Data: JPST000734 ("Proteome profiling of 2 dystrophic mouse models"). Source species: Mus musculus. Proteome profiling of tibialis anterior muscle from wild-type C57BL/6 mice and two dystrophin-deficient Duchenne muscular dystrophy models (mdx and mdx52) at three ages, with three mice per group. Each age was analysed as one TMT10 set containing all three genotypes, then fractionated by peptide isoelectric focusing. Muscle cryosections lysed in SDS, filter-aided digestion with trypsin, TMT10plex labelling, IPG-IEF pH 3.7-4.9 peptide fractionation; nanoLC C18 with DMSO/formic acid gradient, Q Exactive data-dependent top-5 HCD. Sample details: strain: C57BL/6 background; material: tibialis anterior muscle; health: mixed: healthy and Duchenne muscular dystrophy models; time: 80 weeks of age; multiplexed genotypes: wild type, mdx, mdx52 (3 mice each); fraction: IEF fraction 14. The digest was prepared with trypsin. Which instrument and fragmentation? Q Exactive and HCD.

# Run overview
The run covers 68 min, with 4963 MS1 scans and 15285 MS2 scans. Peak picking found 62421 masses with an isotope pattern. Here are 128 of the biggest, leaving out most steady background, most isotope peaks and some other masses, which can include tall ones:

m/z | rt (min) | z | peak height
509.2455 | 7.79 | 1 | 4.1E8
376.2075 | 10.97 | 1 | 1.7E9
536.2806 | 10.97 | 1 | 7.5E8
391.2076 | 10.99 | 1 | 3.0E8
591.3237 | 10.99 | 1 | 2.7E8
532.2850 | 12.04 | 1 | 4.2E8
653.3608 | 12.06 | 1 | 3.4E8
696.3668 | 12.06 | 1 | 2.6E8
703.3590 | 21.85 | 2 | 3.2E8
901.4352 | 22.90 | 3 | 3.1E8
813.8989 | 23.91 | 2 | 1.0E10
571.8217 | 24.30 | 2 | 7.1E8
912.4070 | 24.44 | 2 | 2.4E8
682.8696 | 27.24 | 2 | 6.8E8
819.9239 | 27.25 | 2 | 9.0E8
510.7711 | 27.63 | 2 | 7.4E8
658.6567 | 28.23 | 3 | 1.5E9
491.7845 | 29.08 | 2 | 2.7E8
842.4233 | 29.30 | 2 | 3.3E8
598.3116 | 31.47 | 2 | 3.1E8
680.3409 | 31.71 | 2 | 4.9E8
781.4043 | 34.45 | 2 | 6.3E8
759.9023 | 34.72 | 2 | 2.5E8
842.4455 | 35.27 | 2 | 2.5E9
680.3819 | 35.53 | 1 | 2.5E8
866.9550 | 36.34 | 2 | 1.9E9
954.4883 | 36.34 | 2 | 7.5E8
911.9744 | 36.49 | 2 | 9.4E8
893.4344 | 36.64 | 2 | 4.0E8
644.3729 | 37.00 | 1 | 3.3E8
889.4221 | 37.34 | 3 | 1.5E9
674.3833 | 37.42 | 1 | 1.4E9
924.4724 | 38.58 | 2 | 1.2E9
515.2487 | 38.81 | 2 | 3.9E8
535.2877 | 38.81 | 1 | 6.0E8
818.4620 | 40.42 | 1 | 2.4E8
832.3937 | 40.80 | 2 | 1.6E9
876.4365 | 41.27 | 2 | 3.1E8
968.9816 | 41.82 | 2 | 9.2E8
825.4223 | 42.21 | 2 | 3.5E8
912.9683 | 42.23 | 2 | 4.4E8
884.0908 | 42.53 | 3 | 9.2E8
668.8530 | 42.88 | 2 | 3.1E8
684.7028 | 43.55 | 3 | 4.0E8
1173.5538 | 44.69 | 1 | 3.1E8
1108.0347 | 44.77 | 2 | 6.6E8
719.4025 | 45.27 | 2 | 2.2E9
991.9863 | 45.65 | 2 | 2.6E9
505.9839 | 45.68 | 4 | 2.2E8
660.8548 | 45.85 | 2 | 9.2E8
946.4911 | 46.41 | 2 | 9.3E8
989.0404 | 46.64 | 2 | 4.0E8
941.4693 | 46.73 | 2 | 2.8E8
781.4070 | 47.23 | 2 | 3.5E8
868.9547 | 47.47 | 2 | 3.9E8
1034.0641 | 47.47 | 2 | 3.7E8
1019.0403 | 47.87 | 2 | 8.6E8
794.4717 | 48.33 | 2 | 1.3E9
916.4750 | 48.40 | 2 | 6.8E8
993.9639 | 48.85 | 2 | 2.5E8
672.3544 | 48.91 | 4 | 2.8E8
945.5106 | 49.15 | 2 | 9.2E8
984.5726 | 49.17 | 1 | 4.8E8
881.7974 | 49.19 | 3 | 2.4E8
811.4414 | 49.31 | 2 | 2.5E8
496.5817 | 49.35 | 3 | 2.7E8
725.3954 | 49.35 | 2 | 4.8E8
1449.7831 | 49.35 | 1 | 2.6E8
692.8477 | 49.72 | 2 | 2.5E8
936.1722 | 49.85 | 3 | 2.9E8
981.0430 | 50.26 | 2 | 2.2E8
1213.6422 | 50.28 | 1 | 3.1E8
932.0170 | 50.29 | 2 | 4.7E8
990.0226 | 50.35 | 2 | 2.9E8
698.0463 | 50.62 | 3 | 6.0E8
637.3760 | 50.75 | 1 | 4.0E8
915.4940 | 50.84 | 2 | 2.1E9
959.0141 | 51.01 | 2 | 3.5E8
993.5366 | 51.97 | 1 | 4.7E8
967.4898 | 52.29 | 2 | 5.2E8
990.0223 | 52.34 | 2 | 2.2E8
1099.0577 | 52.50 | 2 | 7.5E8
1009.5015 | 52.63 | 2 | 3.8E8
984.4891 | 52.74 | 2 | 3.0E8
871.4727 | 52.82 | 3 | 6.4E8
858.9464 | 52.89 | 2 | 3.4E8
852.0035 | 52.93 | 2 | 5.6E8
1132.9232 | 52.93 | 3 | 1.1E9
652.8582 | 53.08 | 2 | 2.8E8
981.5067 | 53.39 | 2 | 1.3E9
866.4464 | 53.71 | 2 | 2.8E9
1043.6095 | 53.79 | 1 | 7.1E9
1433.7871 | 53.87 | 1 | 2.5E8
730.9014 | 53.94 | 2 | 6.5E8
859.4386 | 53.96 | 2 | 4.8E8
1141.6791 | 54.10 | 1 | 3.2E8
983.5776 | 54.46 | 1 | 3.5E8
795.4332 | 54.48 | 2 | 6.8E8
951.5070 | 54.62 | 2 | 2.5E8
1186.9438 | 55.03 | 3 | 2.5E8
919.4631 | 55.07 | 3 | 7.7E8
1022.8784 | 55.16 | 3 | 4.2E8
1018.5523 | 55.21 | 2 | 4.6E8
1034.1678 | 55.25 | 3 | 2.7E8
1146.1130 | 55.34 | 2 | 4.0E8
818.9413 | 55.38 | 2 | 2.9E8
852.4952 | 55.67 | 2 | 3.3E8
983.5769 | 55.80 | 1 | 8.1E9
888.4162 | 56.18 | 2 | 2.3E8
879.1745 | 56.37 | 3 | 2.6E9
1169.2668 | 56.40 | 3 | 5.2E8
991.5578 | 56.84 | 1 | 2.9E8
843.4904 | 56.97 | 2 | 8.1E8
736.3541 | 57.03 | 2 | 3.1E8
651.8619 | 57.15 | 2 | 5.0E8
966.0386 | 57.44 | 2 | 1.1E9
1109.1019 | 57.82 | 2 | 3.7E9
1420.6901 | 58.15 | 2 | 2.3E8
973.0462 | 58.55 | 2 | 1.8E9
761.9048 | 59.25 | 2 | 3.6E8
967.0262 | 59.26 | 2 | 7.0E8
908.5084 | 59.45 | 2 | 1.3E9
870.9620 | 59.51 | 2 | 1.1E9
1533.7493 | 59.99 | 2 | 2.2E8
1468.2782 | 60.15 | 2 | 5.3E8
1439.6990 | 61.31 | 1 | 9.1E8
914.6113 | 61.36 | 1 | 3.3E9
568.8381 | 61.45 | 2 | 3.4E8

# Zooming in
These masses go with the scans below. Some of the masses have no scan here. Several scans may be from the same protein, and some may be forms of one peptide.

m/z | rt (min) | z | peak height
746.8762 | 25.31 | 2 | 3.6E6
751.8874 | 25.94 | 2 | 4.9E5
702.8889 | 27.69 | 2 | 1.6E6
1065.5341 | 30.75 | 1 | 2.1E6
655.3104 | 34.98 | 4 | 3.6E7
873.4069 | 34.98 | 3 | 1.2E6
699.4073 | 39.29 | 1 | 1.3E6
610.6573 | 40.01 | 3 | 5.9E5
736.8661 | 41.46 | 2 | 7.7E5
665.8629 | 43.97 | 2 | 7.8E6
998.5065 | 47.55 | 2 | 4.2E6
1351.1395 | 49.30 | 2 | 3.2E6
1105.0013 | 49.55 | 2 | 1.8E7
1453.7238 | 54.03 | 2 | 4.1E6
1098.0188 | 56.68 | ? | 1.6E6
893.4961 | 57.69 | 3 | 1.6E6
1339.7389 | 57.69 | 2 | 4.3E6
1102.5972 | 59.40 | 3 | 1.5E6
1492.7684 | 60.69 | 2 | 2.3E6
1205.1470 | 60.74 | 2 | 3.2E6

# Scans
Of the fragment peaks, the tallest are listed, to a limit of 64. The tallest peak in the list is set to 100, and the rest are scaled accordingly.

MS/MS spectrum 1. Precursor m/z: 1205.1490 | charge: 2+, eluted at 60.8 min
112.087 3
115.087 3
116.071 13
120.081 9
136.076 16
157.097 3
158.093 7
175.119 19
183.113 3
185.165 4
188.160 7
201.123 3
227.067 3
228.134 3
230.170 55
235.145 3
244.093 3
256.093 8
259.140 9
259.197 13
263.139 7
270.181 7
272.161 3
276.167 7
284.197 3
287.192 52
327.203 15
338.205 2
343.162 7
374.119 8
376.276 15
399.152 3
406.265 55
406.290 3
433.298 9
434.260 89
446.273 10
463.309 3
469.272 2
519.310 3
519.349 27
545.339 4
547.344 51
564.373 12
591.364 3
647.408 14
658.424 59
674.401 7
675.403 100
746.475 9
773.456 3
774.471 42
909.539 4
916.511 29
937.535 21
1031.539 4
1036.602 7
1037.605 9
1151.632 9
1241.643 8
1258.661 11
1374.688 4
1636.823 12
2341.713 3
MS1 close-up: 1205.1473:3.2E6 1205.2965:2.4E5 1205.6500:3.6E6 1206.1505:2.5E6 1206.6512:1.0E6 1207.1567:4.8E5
Best candidate: [+229.1629]-GFIQVYVDQVDE[+14.0157]DIVAVTR 0.90
Ion assignments:
112.087: Imm-R-NH3
120.081: Imm-F
136.076: Imm-Y
158.093: y1-NH3
175.119: y1
183.113: internal VT-H2O
201.123: internal VT
228.134: internal QV
230.170: intact tag
235.145: internal VY-CO
244.093: internal DQ
259.140: y2-NH3
259.197: a1
263.139: internal VY
270.181: internal VAV
272.161: internal AVT
276.167: y2
284.197: internal IVA
287.192: b1
343.162: internal VDQ
374.119: internal DE[+14.0157]D
406.265: a2
434.260: b2
446.273: y4
519.349: a3
545.339: y5
547.344: b3
647.408: a4
658.424: y6
675.403: b4
746.475: a5
773.456: y7
774.471: b5
909.539: a6
916.511: y8
937.535: b6
1031.539: y9
1036.602: b7
1151.632: b8
1241.643: y11-NH3
1258.661: y11

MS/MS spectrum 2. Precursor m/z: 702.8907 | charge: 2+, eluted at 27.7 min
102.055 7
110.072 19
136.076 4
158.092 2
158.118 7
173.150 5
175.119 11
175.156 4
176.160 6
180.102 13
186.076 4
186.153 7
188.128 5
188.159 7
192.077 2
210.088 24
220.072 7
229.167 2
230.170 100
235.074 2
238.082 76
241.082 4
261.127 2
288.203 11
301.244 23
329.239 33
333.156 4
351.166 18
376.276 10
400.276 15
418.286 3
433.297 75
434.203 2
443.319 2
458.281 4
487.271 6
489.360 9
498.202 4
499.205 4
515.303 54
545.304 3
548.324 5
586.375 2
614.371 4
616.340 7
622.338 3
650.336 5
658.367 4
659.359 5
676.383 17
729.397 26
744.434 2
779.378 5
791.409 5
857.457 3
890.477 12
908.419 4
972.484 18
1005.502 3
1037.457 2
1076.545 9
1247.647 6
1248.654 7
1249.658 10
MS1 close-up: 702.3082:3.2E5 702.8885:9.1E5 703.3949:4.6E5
Best candidate: [+229.1629]-VADVDQDGK[+229.1629] 0.99
Ion assignments:
230.170: intact tag
301.244: a1
329.239: b1
376.276: y1
400.276: b2
433.297: y2
515.303: b3
548.324: y3
586.375: a4
614.371: b4
658.367: y4-H2O
659.359: y4-NH3
676.383: y4
729.397: b5
791.409: y5
857.457: b6
890.477: y6
972.484: b7
1005.502: y7
1076.545: y8

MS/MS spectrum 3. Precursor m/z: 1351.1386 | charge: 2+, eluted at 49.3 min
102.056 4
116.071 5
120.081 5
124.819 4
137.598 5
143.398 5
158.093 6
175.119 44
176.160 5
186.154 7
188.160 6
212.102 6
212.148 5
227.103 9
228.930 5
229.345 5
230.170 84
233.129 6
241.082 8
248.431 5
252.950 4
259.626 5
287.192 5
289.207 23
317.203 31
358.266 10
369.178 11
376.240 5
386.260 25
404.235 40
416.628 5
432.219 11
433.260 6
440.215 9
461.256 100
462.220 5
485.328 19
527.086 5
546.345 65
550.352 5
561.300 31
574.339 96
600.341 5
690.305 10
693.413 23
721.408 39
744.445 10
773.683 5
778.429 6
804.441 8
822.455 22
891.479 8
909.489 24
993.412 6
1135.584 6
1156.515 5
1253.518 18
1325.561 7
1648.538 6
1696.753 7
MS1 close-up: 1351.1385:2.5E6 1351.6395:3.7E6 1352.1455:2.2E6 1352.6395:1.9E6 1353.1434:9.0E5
Best candidate: [+229.1629]-SSGLFTSPEIEAPYSSEEEQER 0.99
Ion assignments:
102.056: Imm-E
120.081: Imm-F
158.093: y1-NH3
175.119: y1
227.103: internal PE
230.170: intact tag
289.207: a1
317.203: b1
376.240: a2
404.235: b2
432.219: y3
433.260: a3
461.256: b3
546.345: a4
574.339: b4
690.305: y5
693.413: a5
721.408: b5
804.441: b6-H2O
822.455: b6
891.479: b7-H2O
909.489: b7
993.412: y8
1135.584: b9
1253.518: y10

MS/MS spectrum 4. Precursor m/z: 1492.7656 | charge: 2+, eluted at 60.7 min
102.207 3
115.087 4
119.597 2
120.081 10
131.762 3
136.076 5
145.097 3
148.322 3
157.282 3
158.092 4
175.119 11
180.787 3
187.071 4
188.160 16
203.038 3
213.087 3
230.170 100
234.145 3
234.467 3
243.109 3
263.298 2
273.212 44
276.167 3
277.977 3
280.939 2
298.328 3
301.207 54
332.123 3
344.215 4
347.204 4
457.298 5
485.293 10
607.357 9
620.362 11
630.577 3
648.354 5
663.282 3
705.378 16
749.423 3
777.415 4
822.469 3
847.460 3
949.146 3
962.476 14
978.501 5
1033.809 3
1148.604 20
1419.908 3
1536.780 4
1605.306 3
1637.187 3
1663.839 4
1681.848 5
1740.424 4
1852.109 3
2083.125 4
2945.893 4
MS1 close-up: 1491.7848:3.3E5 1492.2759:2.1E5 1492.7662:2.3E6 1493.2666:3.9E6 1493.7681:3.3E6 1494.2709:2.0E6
Best candidate: [+229.1629]-APSYGAGELLDFSLADAVNQEFLATR 0.90
Ion assignments:
120.081: Imm-F
136.076: Imm-Y
158.092: y1-NH3
175.119: y1
187.071: internal GE
230.170: intact tag
243.109: internal NQ
273.212: a1
276.167: y2
301.207: b1
347.204: y3
457.298: a3
485.293: b3
607.357: y5
620.362: a4
648.354: b4
705.378: b5
962.476: b8
978.501: y8
1148.604: y10
1663.839: y15-H2O
1681.848: y15

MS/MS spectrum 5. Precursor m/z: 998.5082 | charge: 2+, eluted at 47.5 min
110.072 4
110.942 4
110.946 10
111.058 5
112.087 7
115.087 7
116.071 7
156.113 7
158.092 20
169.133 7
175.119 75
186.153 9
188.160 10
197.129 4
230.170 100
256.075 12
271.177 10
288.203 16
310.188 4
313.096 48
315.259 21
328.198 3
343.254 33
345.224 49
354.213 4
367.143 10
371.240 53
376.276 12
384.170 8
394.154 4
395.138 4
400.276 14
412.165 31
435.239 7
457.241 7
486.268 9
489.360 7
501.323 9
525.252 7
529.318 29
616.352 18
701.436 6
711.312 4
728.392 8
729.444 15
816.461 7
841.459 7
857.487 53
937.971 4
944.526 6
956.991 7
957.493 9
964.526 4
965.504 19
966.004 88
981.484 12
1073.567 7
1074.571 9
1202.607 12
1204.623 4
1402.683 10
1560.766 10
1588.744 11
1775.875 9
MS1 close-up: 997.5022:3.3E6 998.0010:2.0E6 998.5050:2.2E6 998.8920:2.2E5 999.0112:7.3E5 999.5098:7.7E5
Best candidate: [+229.1629]-LGESLSQEELEDM[+15.9949]IR isolated at M+2 0.99
Ion assignments:
112.087: Imm-R-NH3
158.092: y1-NH3
175.119: y1
230.170: intact tag
271.177: y2-NH3
288.203: y2
315.259: a1
343.254: b1
371.240: y3-CH4SO
400.276: b2
435.239: y3
486.268: y4-CH4SO
501.323: a3
529.318: b3
616.352: b4
728.392: y6-CH4SO
816.461: b6
944.526: b7
965.504: precursor-CH4SO²⁺
966.004: precursor-CH4SO²⁺ 13C
1073.567: b8
1074.571: b8 13C
1202.607: b9

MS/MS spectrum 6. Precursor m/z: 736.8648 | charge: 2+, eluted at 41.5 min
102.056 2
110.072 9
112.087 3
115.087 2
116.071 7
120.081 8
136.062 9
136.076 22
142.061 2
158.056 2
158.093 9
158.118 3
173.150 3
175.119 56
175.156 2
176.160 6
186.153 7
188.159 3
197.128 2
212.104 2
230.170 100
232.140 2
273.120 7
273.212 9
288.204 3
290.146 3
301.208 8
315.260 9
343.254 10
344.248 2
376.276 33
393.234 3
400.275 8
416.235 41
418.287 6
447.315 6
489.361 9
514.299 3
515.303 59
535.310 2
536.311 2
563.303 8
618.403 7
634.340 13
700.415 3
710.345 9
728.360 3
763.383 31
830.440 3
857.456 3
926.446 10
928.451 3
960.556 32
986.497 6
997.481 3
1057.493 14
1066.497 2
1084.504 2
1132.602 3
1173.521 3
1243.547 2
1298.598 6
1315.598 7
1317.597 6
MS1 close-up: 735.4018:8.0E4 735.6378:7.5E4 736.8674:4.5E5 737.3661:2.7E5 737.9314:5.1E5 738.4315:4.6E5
Best candidate: [+229.1629]-ADFAEYASVDR 0.99
Ion assignments:
102.056: Imm-E
112.087: Imm-R-NH3
120.081: Imm-F
136.076: Imm-Y
158.093: y1-NH3
175.119: y1
230.170: intact tag
273.120: y2-NH3
273.212: a1
290.146: y2
301.208: b1
416.235: b2
535.310: a3
563.303: b3
634.340: b4
710.345: y6
763.383: b5
926.446: b6
997.481: b7
1057.493: y9
1066.497: b8-H2O

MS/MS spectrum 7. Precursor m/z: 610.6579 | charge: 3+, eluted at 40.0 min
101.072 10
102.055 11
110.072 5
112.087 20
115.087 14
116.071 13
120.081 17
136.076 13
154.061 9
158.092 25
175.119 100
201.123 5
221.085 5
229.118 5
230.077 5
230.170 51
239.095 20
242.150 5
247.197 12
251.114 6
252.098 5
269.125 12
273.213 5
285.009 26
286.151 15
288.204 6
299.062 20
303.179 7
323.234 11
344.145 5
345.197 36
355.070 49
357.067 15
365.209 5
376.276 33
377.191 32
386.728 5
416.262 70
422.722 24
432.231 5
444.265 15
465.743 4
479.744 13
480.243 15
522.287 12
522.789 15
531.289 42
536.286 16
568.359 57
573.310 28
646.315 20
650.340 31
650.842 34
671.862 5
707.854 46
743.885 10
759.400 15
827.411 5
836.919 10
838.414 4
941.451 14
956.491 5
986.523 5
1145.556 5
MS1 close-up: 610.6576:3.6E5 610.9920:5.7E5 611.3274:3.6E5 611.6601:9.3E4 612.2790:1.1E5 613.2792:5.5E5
Best candidate: [+229.1629]-DVERDNLIDDLQR 0.99
Ion assignments:
101.072: Imm-Q
102.055: Imm-E
112.087: Imm-R-NH3
158.092: y1-NH3
175.119: y1
201.123: internal VE-CO
229.118: internal VE
230.077: internal DN
230.170: intact tag
242.150: internal LQ
286.151: y2-NH3
303.179: y2
344.145: internal IDD
345.197: b1
365.209: b4²⁺
416.262: y3
422.722: b5²⁺
444.265: b2
479.744: b6²⁺
480.243: b6²⁺ 13C
531.289: y4
536.286: b7²⁺
573.310: b3
646.315: y5
650.340: b9²⁺
650.842: b9²⁺ 13C
707.854: b10²⁺
759.400: y6
827.411: b5-NH3
941.451: b6-NH3
986.523: y8

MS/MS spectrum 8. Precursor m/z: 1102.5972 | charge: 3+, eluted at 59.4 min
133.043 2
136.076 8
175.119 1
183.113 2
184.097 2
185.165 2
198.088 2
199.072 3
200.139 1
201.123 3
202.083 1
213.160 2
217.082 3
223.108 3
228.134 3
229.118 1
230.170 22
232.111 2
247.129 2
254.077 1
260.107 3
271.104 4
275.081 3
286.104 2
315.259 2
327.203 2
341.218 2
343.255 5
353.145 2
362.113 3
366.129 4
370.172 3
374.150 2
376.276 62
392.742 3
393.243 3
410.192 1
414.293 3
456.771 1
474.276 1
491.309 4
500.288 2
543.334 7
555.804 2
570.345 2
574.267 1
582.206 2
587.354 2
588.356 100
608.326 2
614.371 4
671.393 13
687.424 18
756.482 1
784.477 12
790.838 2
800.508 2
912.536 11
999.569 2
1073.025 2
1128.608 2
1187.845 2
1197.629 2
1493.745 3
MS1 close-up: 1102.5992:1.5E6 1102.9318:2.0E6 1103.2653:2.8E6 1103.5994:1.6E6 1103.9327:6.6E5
Best candidate: [+229.1629]-LAEAGIQSESYDIVISNC[+57.0215]VINLVPDK[+229.1629] 0.99
Ion assignments:
133.043: Imm-C(cam)
136.076: Imm-Y
183.113: internal IS-H2O
185.165: internal IV-CO
199.072: internal SE-H2O
200.139: internal IN-CO
201.123: internal IS
202.083: internal SN
213.160: internal IV
217.082: internal SE
228.134: internal IN
229.118: internal DI
230.170: intact tag
232.111: internal C[+57.0215]V-CO
260.107: internal C[+57.0215]V
275.081: internal NC[+57.0215]
315.259: a1
327.203: internal VIN
341.218: internal INL
343.255: b1
362.113: internal SNC[+57.0215]
366.129: internal SYD
374.150: internal NC[+57.0215]V
376.276: y1
414.293: b2
474.276: y2-NH3
543.334: b3
570.345: y3-H2O
588.356: y3
614.371: b4
671.393: b5
687.424: y4
756.482: a6
784.477: b6
800.508: y5
912.536: b7
999.569: b8
1128.608: b9
1197.629: y19²⁺
1493.745: b12

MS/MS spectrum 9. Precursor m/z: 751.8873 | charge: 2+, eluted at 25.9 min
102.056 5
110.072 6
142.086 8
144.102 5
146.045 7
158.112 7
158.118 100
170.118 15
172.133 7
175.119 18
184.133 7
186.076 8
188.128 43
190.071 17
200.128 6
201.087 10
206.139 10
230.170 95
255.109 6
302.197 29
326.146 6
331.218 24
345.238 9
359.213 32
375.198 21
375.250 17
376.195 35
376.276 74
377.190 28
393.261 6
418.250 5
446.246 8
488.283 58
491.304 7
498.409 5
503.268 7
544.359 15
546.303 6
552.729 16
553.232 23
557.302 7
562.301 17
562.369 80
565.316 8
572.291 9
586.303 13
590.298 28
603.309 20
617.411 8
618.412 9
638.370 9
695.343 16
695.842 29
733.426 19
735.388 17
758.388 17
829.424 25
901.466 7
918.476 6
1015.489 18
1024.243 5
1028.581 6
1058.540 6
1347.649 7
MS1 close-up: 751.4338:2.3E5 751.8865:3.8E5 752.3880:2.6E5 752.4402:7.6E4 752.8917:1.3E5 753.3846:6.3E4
Best candidate: [+229.1629]-ESGSPAAADRAEL 0.99
Ion assignments:
102.056: Imm-E
230.170: intact tag
331.218: a1
359.213: b1
418.250: a2
446.246: b2
488.283: y4
503.268: b3
562.301: a4
572.291: b4-H2O
586.303: b10²⁺
590.298: b4
603.309: y5
758.388: b6
829.424: b7
1015.489: b9

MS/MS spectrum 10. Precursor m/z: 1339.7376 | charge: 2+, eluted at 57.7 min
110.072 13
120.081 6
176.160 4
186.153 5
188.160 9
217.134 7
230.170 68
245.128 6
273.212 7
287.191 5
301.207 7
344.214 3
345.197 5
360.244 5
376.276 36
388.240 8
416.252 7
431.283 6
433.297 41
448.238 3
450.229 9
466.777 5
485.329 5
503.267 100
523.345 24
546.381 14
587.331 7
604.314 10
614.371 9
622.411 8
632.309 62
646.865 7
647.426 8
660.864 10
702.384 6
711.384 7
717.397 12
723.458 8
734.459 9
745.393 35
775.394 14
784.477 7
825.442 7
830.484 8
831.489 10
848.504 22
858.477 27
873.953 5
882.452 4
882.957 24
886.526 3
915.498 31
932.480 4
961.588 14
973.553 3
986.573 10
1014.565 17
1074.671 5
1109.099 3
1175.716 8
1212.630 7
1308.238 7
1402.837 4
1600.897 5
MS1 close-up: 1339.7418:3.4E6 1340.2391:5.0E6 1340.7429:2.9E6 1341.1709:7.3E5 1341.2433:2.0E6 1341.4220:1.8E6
Best candidate: [+229.1629]-GTDELLGVM[+15.9949]DQVTIINSTLGK[+229.1629] 0.99
Ion assignments:
230.170: intact tag
287.191: b1
360.244: a2
376.276: y1
388.240: b2
433.297: y2
503.267: b3
546.381: y3
604.314: a4
632.309: b4
647.426: y4
717.397: a5
734.459: y5
745.393: b5
830.484: a6
848.504: y6
858.477: b6
915.498: b7
961.588: y7
986.573: a8
1014.565: b8
1074.671: y8
1175.716: y9
1212.630: b10-CH4SO
1402.837: y11

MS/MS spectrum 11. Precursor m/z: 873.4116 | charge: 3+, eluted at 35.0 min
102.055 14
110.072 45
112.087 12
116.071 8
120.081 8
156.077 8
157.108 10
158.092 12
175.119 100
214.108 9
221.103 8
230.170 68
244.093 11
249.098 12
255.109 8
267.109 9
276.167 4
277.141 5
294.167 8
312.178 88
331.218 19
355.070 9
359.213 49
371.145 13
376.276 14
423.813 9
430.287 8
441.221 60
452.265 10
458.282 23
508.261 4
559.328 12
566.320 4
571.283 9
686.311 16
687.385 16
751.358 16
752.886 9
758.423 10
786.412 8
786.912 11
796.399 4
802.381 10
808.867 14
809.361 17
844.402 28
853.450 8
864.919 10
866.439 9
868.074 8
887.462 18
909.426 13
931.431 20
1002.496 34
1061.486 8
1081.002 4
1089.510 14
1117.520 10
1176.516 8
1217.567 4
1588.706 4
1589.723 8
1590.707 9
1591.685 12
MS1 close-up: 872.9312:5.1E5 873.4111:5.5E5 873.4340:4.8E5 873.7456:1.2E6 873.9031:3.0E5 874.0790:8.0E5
Best candidate: [+229.1629]-EVTQAEDDRELGDEFVDEHR 0.99
Ion assignments:
102.055: Imm-E
110.072: Imm-H
112.087: Imm-R-NH3
120.081: Imm-F
157.108: y1-H2O
158.092: y1-NH3
175.119: y1
230.170: intact tag
249.098: internal EH-H2O
267.109: internal EH
294.167: y2-H2O
312.178: y2
331.218: a1
359.213: b1
430.287: a2
441.221: y3
458.282: b2
559.328: b3
687.385: b4
751.358: y12²⁺
758.423: b5
802.381: y6
808.867: y13²⁺
844.402: b13²⁺
887.462: b6
931.431: y7
1002.496: b7
1081.002: b17-NH3²⁺
1089.510: b17²⁺
1117.520: b8

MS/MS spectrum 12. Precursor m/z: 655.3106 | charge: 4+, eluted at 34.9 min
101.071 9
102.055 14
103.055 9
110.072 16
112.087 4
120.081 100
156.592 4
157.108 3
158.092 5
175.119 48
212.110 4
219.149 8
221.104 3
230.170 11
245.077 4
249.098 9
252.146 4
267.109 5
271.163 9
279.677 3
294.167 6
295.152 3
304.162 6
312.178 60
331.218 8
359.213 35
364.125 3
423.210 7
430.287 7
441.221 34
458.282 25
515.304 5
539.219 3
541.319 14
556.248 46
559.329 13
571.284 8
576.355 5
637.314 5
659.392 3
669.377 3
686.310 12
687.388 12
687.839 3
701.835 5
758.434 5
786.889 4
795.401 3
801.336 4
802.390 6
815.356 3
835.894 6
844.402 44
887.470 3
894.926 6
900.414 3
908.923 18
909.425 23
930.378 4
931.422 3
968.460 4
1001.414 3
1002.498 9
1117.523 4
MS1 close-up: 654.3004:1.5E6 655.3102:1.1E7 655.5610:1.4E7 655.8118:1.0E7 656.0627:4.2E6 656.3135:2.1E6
The same neutral mass as scan 11, in a different charge state and at about the same time. Shared peaks include scan 11's b7, b8, b13²⁺, y1, y2, y3, y6 and y7.
Best candidate: [+229.1629]-EVTQAEDDRELGDEFVDEHR 0.99
Ion assignments:
101.071: Imm-Q
102.055: Imm-E
110.072: Imm-H
112.087: Imm-R-NH3
120.081: Imm-F
156.592: y2²⁺
157.108: y1-H2O
158.092: y1-NH3
175.119: y1
212.110: y3-H2O²⁺
230.170: intact tag
245.077: internal ED
249.098: internal EH-H2O
267.109: internal EH
294.167: y2-H2O
295.152: y2-NH3
312.178: y2
331.218: a1
359.213: b1
423.210: y3-H2O
430.287: a2
441.221: y3
458.282: b2
539.219: y4-NH3
541.319: b3-H2O
556.248: y4
559.329: b3
637.314: b9²⁺
659.392: a4
669.377: b4-H2O
687.388: b4
701.835: b10²⁺
786.889: b12²⁺
802.390: y6
835.894: b13-NH3²⁺
844.402: b13²⁺
887.470: b6
900.414: b14-NH3²⁺
908.923: b14²⁺
909.425: b14²⁺ 13C
931.422: y7
1002.498: b7
1117.523: b8

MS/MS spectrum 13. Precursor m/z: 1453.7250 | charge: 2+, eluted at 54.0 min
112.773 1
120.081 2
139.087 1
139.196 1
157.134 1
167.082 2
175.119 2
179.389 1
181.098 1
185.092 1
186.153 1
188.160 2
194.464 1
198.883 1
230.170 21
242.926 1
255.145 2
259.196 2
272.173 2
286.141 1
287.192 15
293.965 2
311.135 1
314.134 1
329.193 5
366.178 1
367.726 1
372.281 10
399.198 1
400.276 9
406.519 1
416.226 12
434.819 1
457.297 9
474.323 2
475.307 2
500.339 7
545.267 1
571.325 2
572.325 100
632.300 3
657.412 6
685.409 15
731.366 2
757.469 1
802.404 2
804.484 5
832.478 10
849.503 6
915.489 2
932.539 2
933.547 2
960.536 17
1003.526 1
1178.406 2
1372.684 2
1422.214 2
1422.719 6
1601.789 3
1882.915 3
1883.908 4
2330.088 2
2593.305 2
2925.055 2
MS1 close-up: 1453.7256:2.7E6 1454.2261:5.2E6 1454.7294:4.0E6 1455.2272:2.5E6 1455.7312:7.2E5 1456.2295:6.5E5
Best candidate: [+229.1629]-GLGDIFQPM[+15.9949]TTEEQAQLAVSESGPR 0.99
Ion assignments:
120.081: Imm-F
175.119: y1
230.170: intact tag
255.145: y2-NH3
259.196: a1
272.173: y2
286.141: internal LGD
287.192: b1
329.193: y3
372.281: a2
399.198: y4-NH3
400.276: b2
416.226: y4
457.297: b3
545.267: y5
572.325: b4
632.300: y6
657.412: a5
685.409: b5
731.366: y7
802.404: y8
804.484: a6
832.478: b6
915.489: y9
932.539: a7
933.547: a7 13C
960.536: b7
1601.789: y15
1882.915: y18-CH4SO
1883.908: y18-CH4SO 13C

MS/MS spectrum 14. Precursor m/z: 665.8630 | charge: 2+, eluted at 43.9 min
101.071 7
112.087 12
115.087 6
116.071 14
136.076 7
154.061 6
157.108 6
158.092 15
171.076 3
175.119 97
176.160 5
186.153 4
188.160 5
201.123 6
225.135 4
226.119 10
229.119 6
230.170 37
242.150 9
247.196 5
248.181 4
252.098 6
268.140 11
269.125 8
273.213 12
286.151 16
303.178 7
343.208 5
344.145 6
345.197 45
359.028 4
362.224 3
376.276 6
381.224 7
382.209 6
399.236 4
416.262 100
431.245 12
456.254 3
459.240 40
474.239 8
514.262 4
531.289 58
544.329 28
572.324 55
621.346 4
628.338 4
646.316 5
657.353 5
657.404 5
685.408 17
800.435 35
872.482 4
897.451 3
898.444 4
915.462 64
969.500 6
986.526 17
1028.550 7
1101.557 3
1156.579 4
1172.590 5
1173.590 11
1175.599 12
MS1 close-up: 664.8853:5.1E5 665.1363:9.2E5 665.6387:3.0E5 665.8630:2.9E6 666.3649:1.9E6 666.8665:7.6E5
Against scan 7, this peptide measures about 499.24 Da lighter. The peaks in common include that scan's b1, y1, y2, y3, y4, y5 and y8.
Best candidate: [+229.1629]-DNLIDDLQR 0.99
Ion assignments:
101.071: Imm-Q
112.087: Imm-R-NH3
157.108: y1-H2O
158.092: y1-NH3
175.119: y1
201.123: internal ID-CO
229.119: internal ID
230.170: intact tag
242.150: internal LQ
286.151: y2-NH3
303.178: y2
344.145: internal IDD
345.197: b1
399.236: y3-NH3
416.262: y3
431.245: a2
459.240: b2
514.262: y4-NH3
531.289: y4
544.329: a3
572.324: b3
646.316: y5
657.353: precursor-NH3²⁺
685.408: b4
800.435: b5
872.482: y7
897.451: b6-H2O
898.444: b6-NH3
915.462: b6
969.500: y8-NH3
986.526: y8
1028.550: b7

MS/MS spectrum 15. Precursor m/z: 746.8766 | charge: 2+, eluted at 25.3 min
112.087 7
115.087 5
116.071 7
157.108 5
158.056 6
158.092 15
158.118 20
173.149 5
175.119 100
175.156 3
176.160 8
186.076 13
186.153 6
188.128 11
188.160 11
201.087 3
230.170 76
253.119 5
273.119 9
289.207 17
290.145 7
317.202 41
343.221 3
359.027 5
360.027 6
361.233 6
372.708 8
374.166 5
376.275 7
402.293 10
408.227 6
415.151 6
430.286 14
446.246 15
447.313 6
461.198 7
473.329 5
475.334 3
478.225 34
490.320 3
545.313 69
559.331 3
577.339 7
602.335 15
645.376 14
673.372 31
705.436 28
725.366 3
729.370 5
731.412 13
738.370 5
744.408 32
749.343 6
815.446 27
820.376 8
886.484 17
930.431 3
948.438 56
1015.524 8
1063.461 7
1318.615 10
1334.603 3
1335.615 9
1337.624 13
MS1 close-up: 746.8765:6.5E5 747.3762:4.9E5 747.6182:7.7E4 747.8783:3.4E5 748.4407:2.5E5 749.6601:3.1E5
Best candidate: [+229.1629]-SLDGAAAAESTDR 0.99
Ion assignments:
112.087: Imm-R-NH3
157.108: y1-H2O
158.092: y1-NH3
175.119: y1
201.087: internal AE
230.170: intact tag
273.119: y2-NH3
289.207: a1
290.145: y2
317.202: b1
374.166: y3-NH3
402.293: a2
430.286: b2
461.198: y4-NH3
478.225: y4
545.313: b3
602.335: b4
645.376: a5
673.372: b5
744.408: b6
749.343: y7
815.446: b7
820.376: y8
886.484: b8
930.431: y10-H2O
948.438: y10
1015.524: b9
1063.461: y11

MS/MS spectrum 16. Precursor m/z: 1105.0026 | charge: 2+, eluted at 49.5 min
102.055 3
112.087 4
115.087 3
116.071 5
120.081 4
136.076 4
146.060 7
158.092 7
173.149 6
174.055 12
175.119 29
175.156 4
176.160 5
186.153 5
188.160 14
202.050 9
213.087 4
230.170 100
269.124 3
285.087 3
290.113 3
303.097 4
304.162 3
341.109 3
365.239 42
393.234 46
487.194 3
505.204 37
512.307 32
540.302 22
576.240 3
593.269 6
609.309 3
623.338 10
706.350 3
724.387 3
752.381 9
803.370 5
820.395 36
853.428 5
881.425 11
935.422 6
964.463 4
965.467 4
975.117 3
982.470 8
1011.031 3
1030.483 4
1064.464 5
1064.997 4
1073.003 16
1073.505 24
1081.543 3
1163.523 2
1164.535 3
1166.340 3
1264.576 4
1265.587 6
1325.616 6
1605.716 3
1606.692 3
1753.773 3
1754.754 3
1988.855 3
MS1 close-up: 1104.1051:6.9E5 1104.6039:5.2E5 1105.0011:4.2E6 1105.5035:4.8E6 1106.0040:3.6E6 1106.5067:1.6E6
Best candidate: no peptide assigned

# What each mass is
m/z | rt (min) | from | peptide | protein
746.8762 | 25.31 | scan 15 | [+229.1629]-SLDGAAAAESTDR | Epb41
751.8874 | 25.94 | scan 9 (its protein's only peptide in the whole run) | [+229.1629]-ESGSPAAADRAEL | Msrb3 (rests on one peptide)
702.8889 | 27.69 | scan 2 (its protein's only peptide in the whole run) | [+229.1629]-VADVDQDGK[+229.1629] | Calm4 (rests on one peptide)
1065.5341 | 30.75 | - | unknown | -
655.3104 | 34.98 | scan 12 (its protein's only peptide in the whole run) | [+229.1629]-EVTQAEDDRELGDEFVDEHR | Fsd2 (rests on one peptide)
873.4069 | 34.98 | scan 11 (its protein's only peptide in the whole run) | [+229.1629]-EVTQAEDDRELGDEFVDEHR | Fsd2 (rests on one peptide)
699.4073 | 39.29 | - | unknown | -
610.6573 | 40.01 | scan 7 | [+229.1629]-DVERDNLIDDLQR | Des
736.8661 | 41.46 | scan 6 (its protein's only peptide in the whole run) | [+229.1629]-ADFAEYASVDR | Pag1 (rests on one peptide)
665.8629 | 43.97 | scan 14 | [+229.1629]-DNLIDDLQR | Des
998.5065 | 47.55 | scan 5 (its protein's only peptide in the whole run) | [+229.1629]-LGESLSQEELEDM[+15.9949]IR isolated at M+2 | Calm4 (rests on one peptide)
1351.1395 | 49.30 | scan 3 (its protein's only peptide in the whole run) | [+229.1629]-SSGLFTSPEIEAPYSSEEEQER | Mon1a (rests on one peptide)
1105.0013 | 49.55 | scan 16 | unknown | -
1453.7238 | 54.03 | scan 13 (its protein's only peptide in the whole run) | [+229.1629]-GLGDIFQPM[+15.9949]TTEEQAQLAVSESGPR | Plin4 (rests on one peptide)
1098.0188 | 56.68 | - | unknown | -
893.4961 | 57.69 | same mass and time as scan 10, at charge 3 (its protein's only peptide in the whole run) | [+229.1629]-GTDELLGVM[+15.9949]DQVTIINSTLGK[+229.1629] | Gcat (rests on one peptide)
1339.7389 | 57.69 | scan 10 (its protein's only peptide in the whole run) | [+229.1629]-GTDELLGVM[+15.9949]DQVTIINSTLGK[+229.1629] | Gcat (rests on one peptide)
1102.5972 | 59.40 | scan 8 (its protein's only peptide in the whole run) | [+229.1629]-LAEAGIQSESYDIVISNC[+57.0215]VINLVPDK[+229.1629] | As3mt (rests on one peptide)
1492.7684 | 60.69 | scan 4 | [+229.1629]-APSYGAGELLDFSLADAVNQEFLATR | Des
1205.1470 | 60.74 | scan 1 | [+229.1629]-GFIQVYVDQVDE[+14.0157]DIVAVTR | Agl

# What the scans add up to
- Scans 2 and 5: 2 peptides of Calmodulin-4 (Calm4, Q9JM83). These scans cover residues 112-135 of its 148 residues.
- Scans 4, 7 and 14: 3 peptides of Desmin (Des, P31001). These scans cover residues 79-104 and 176-188 of its 469 residues.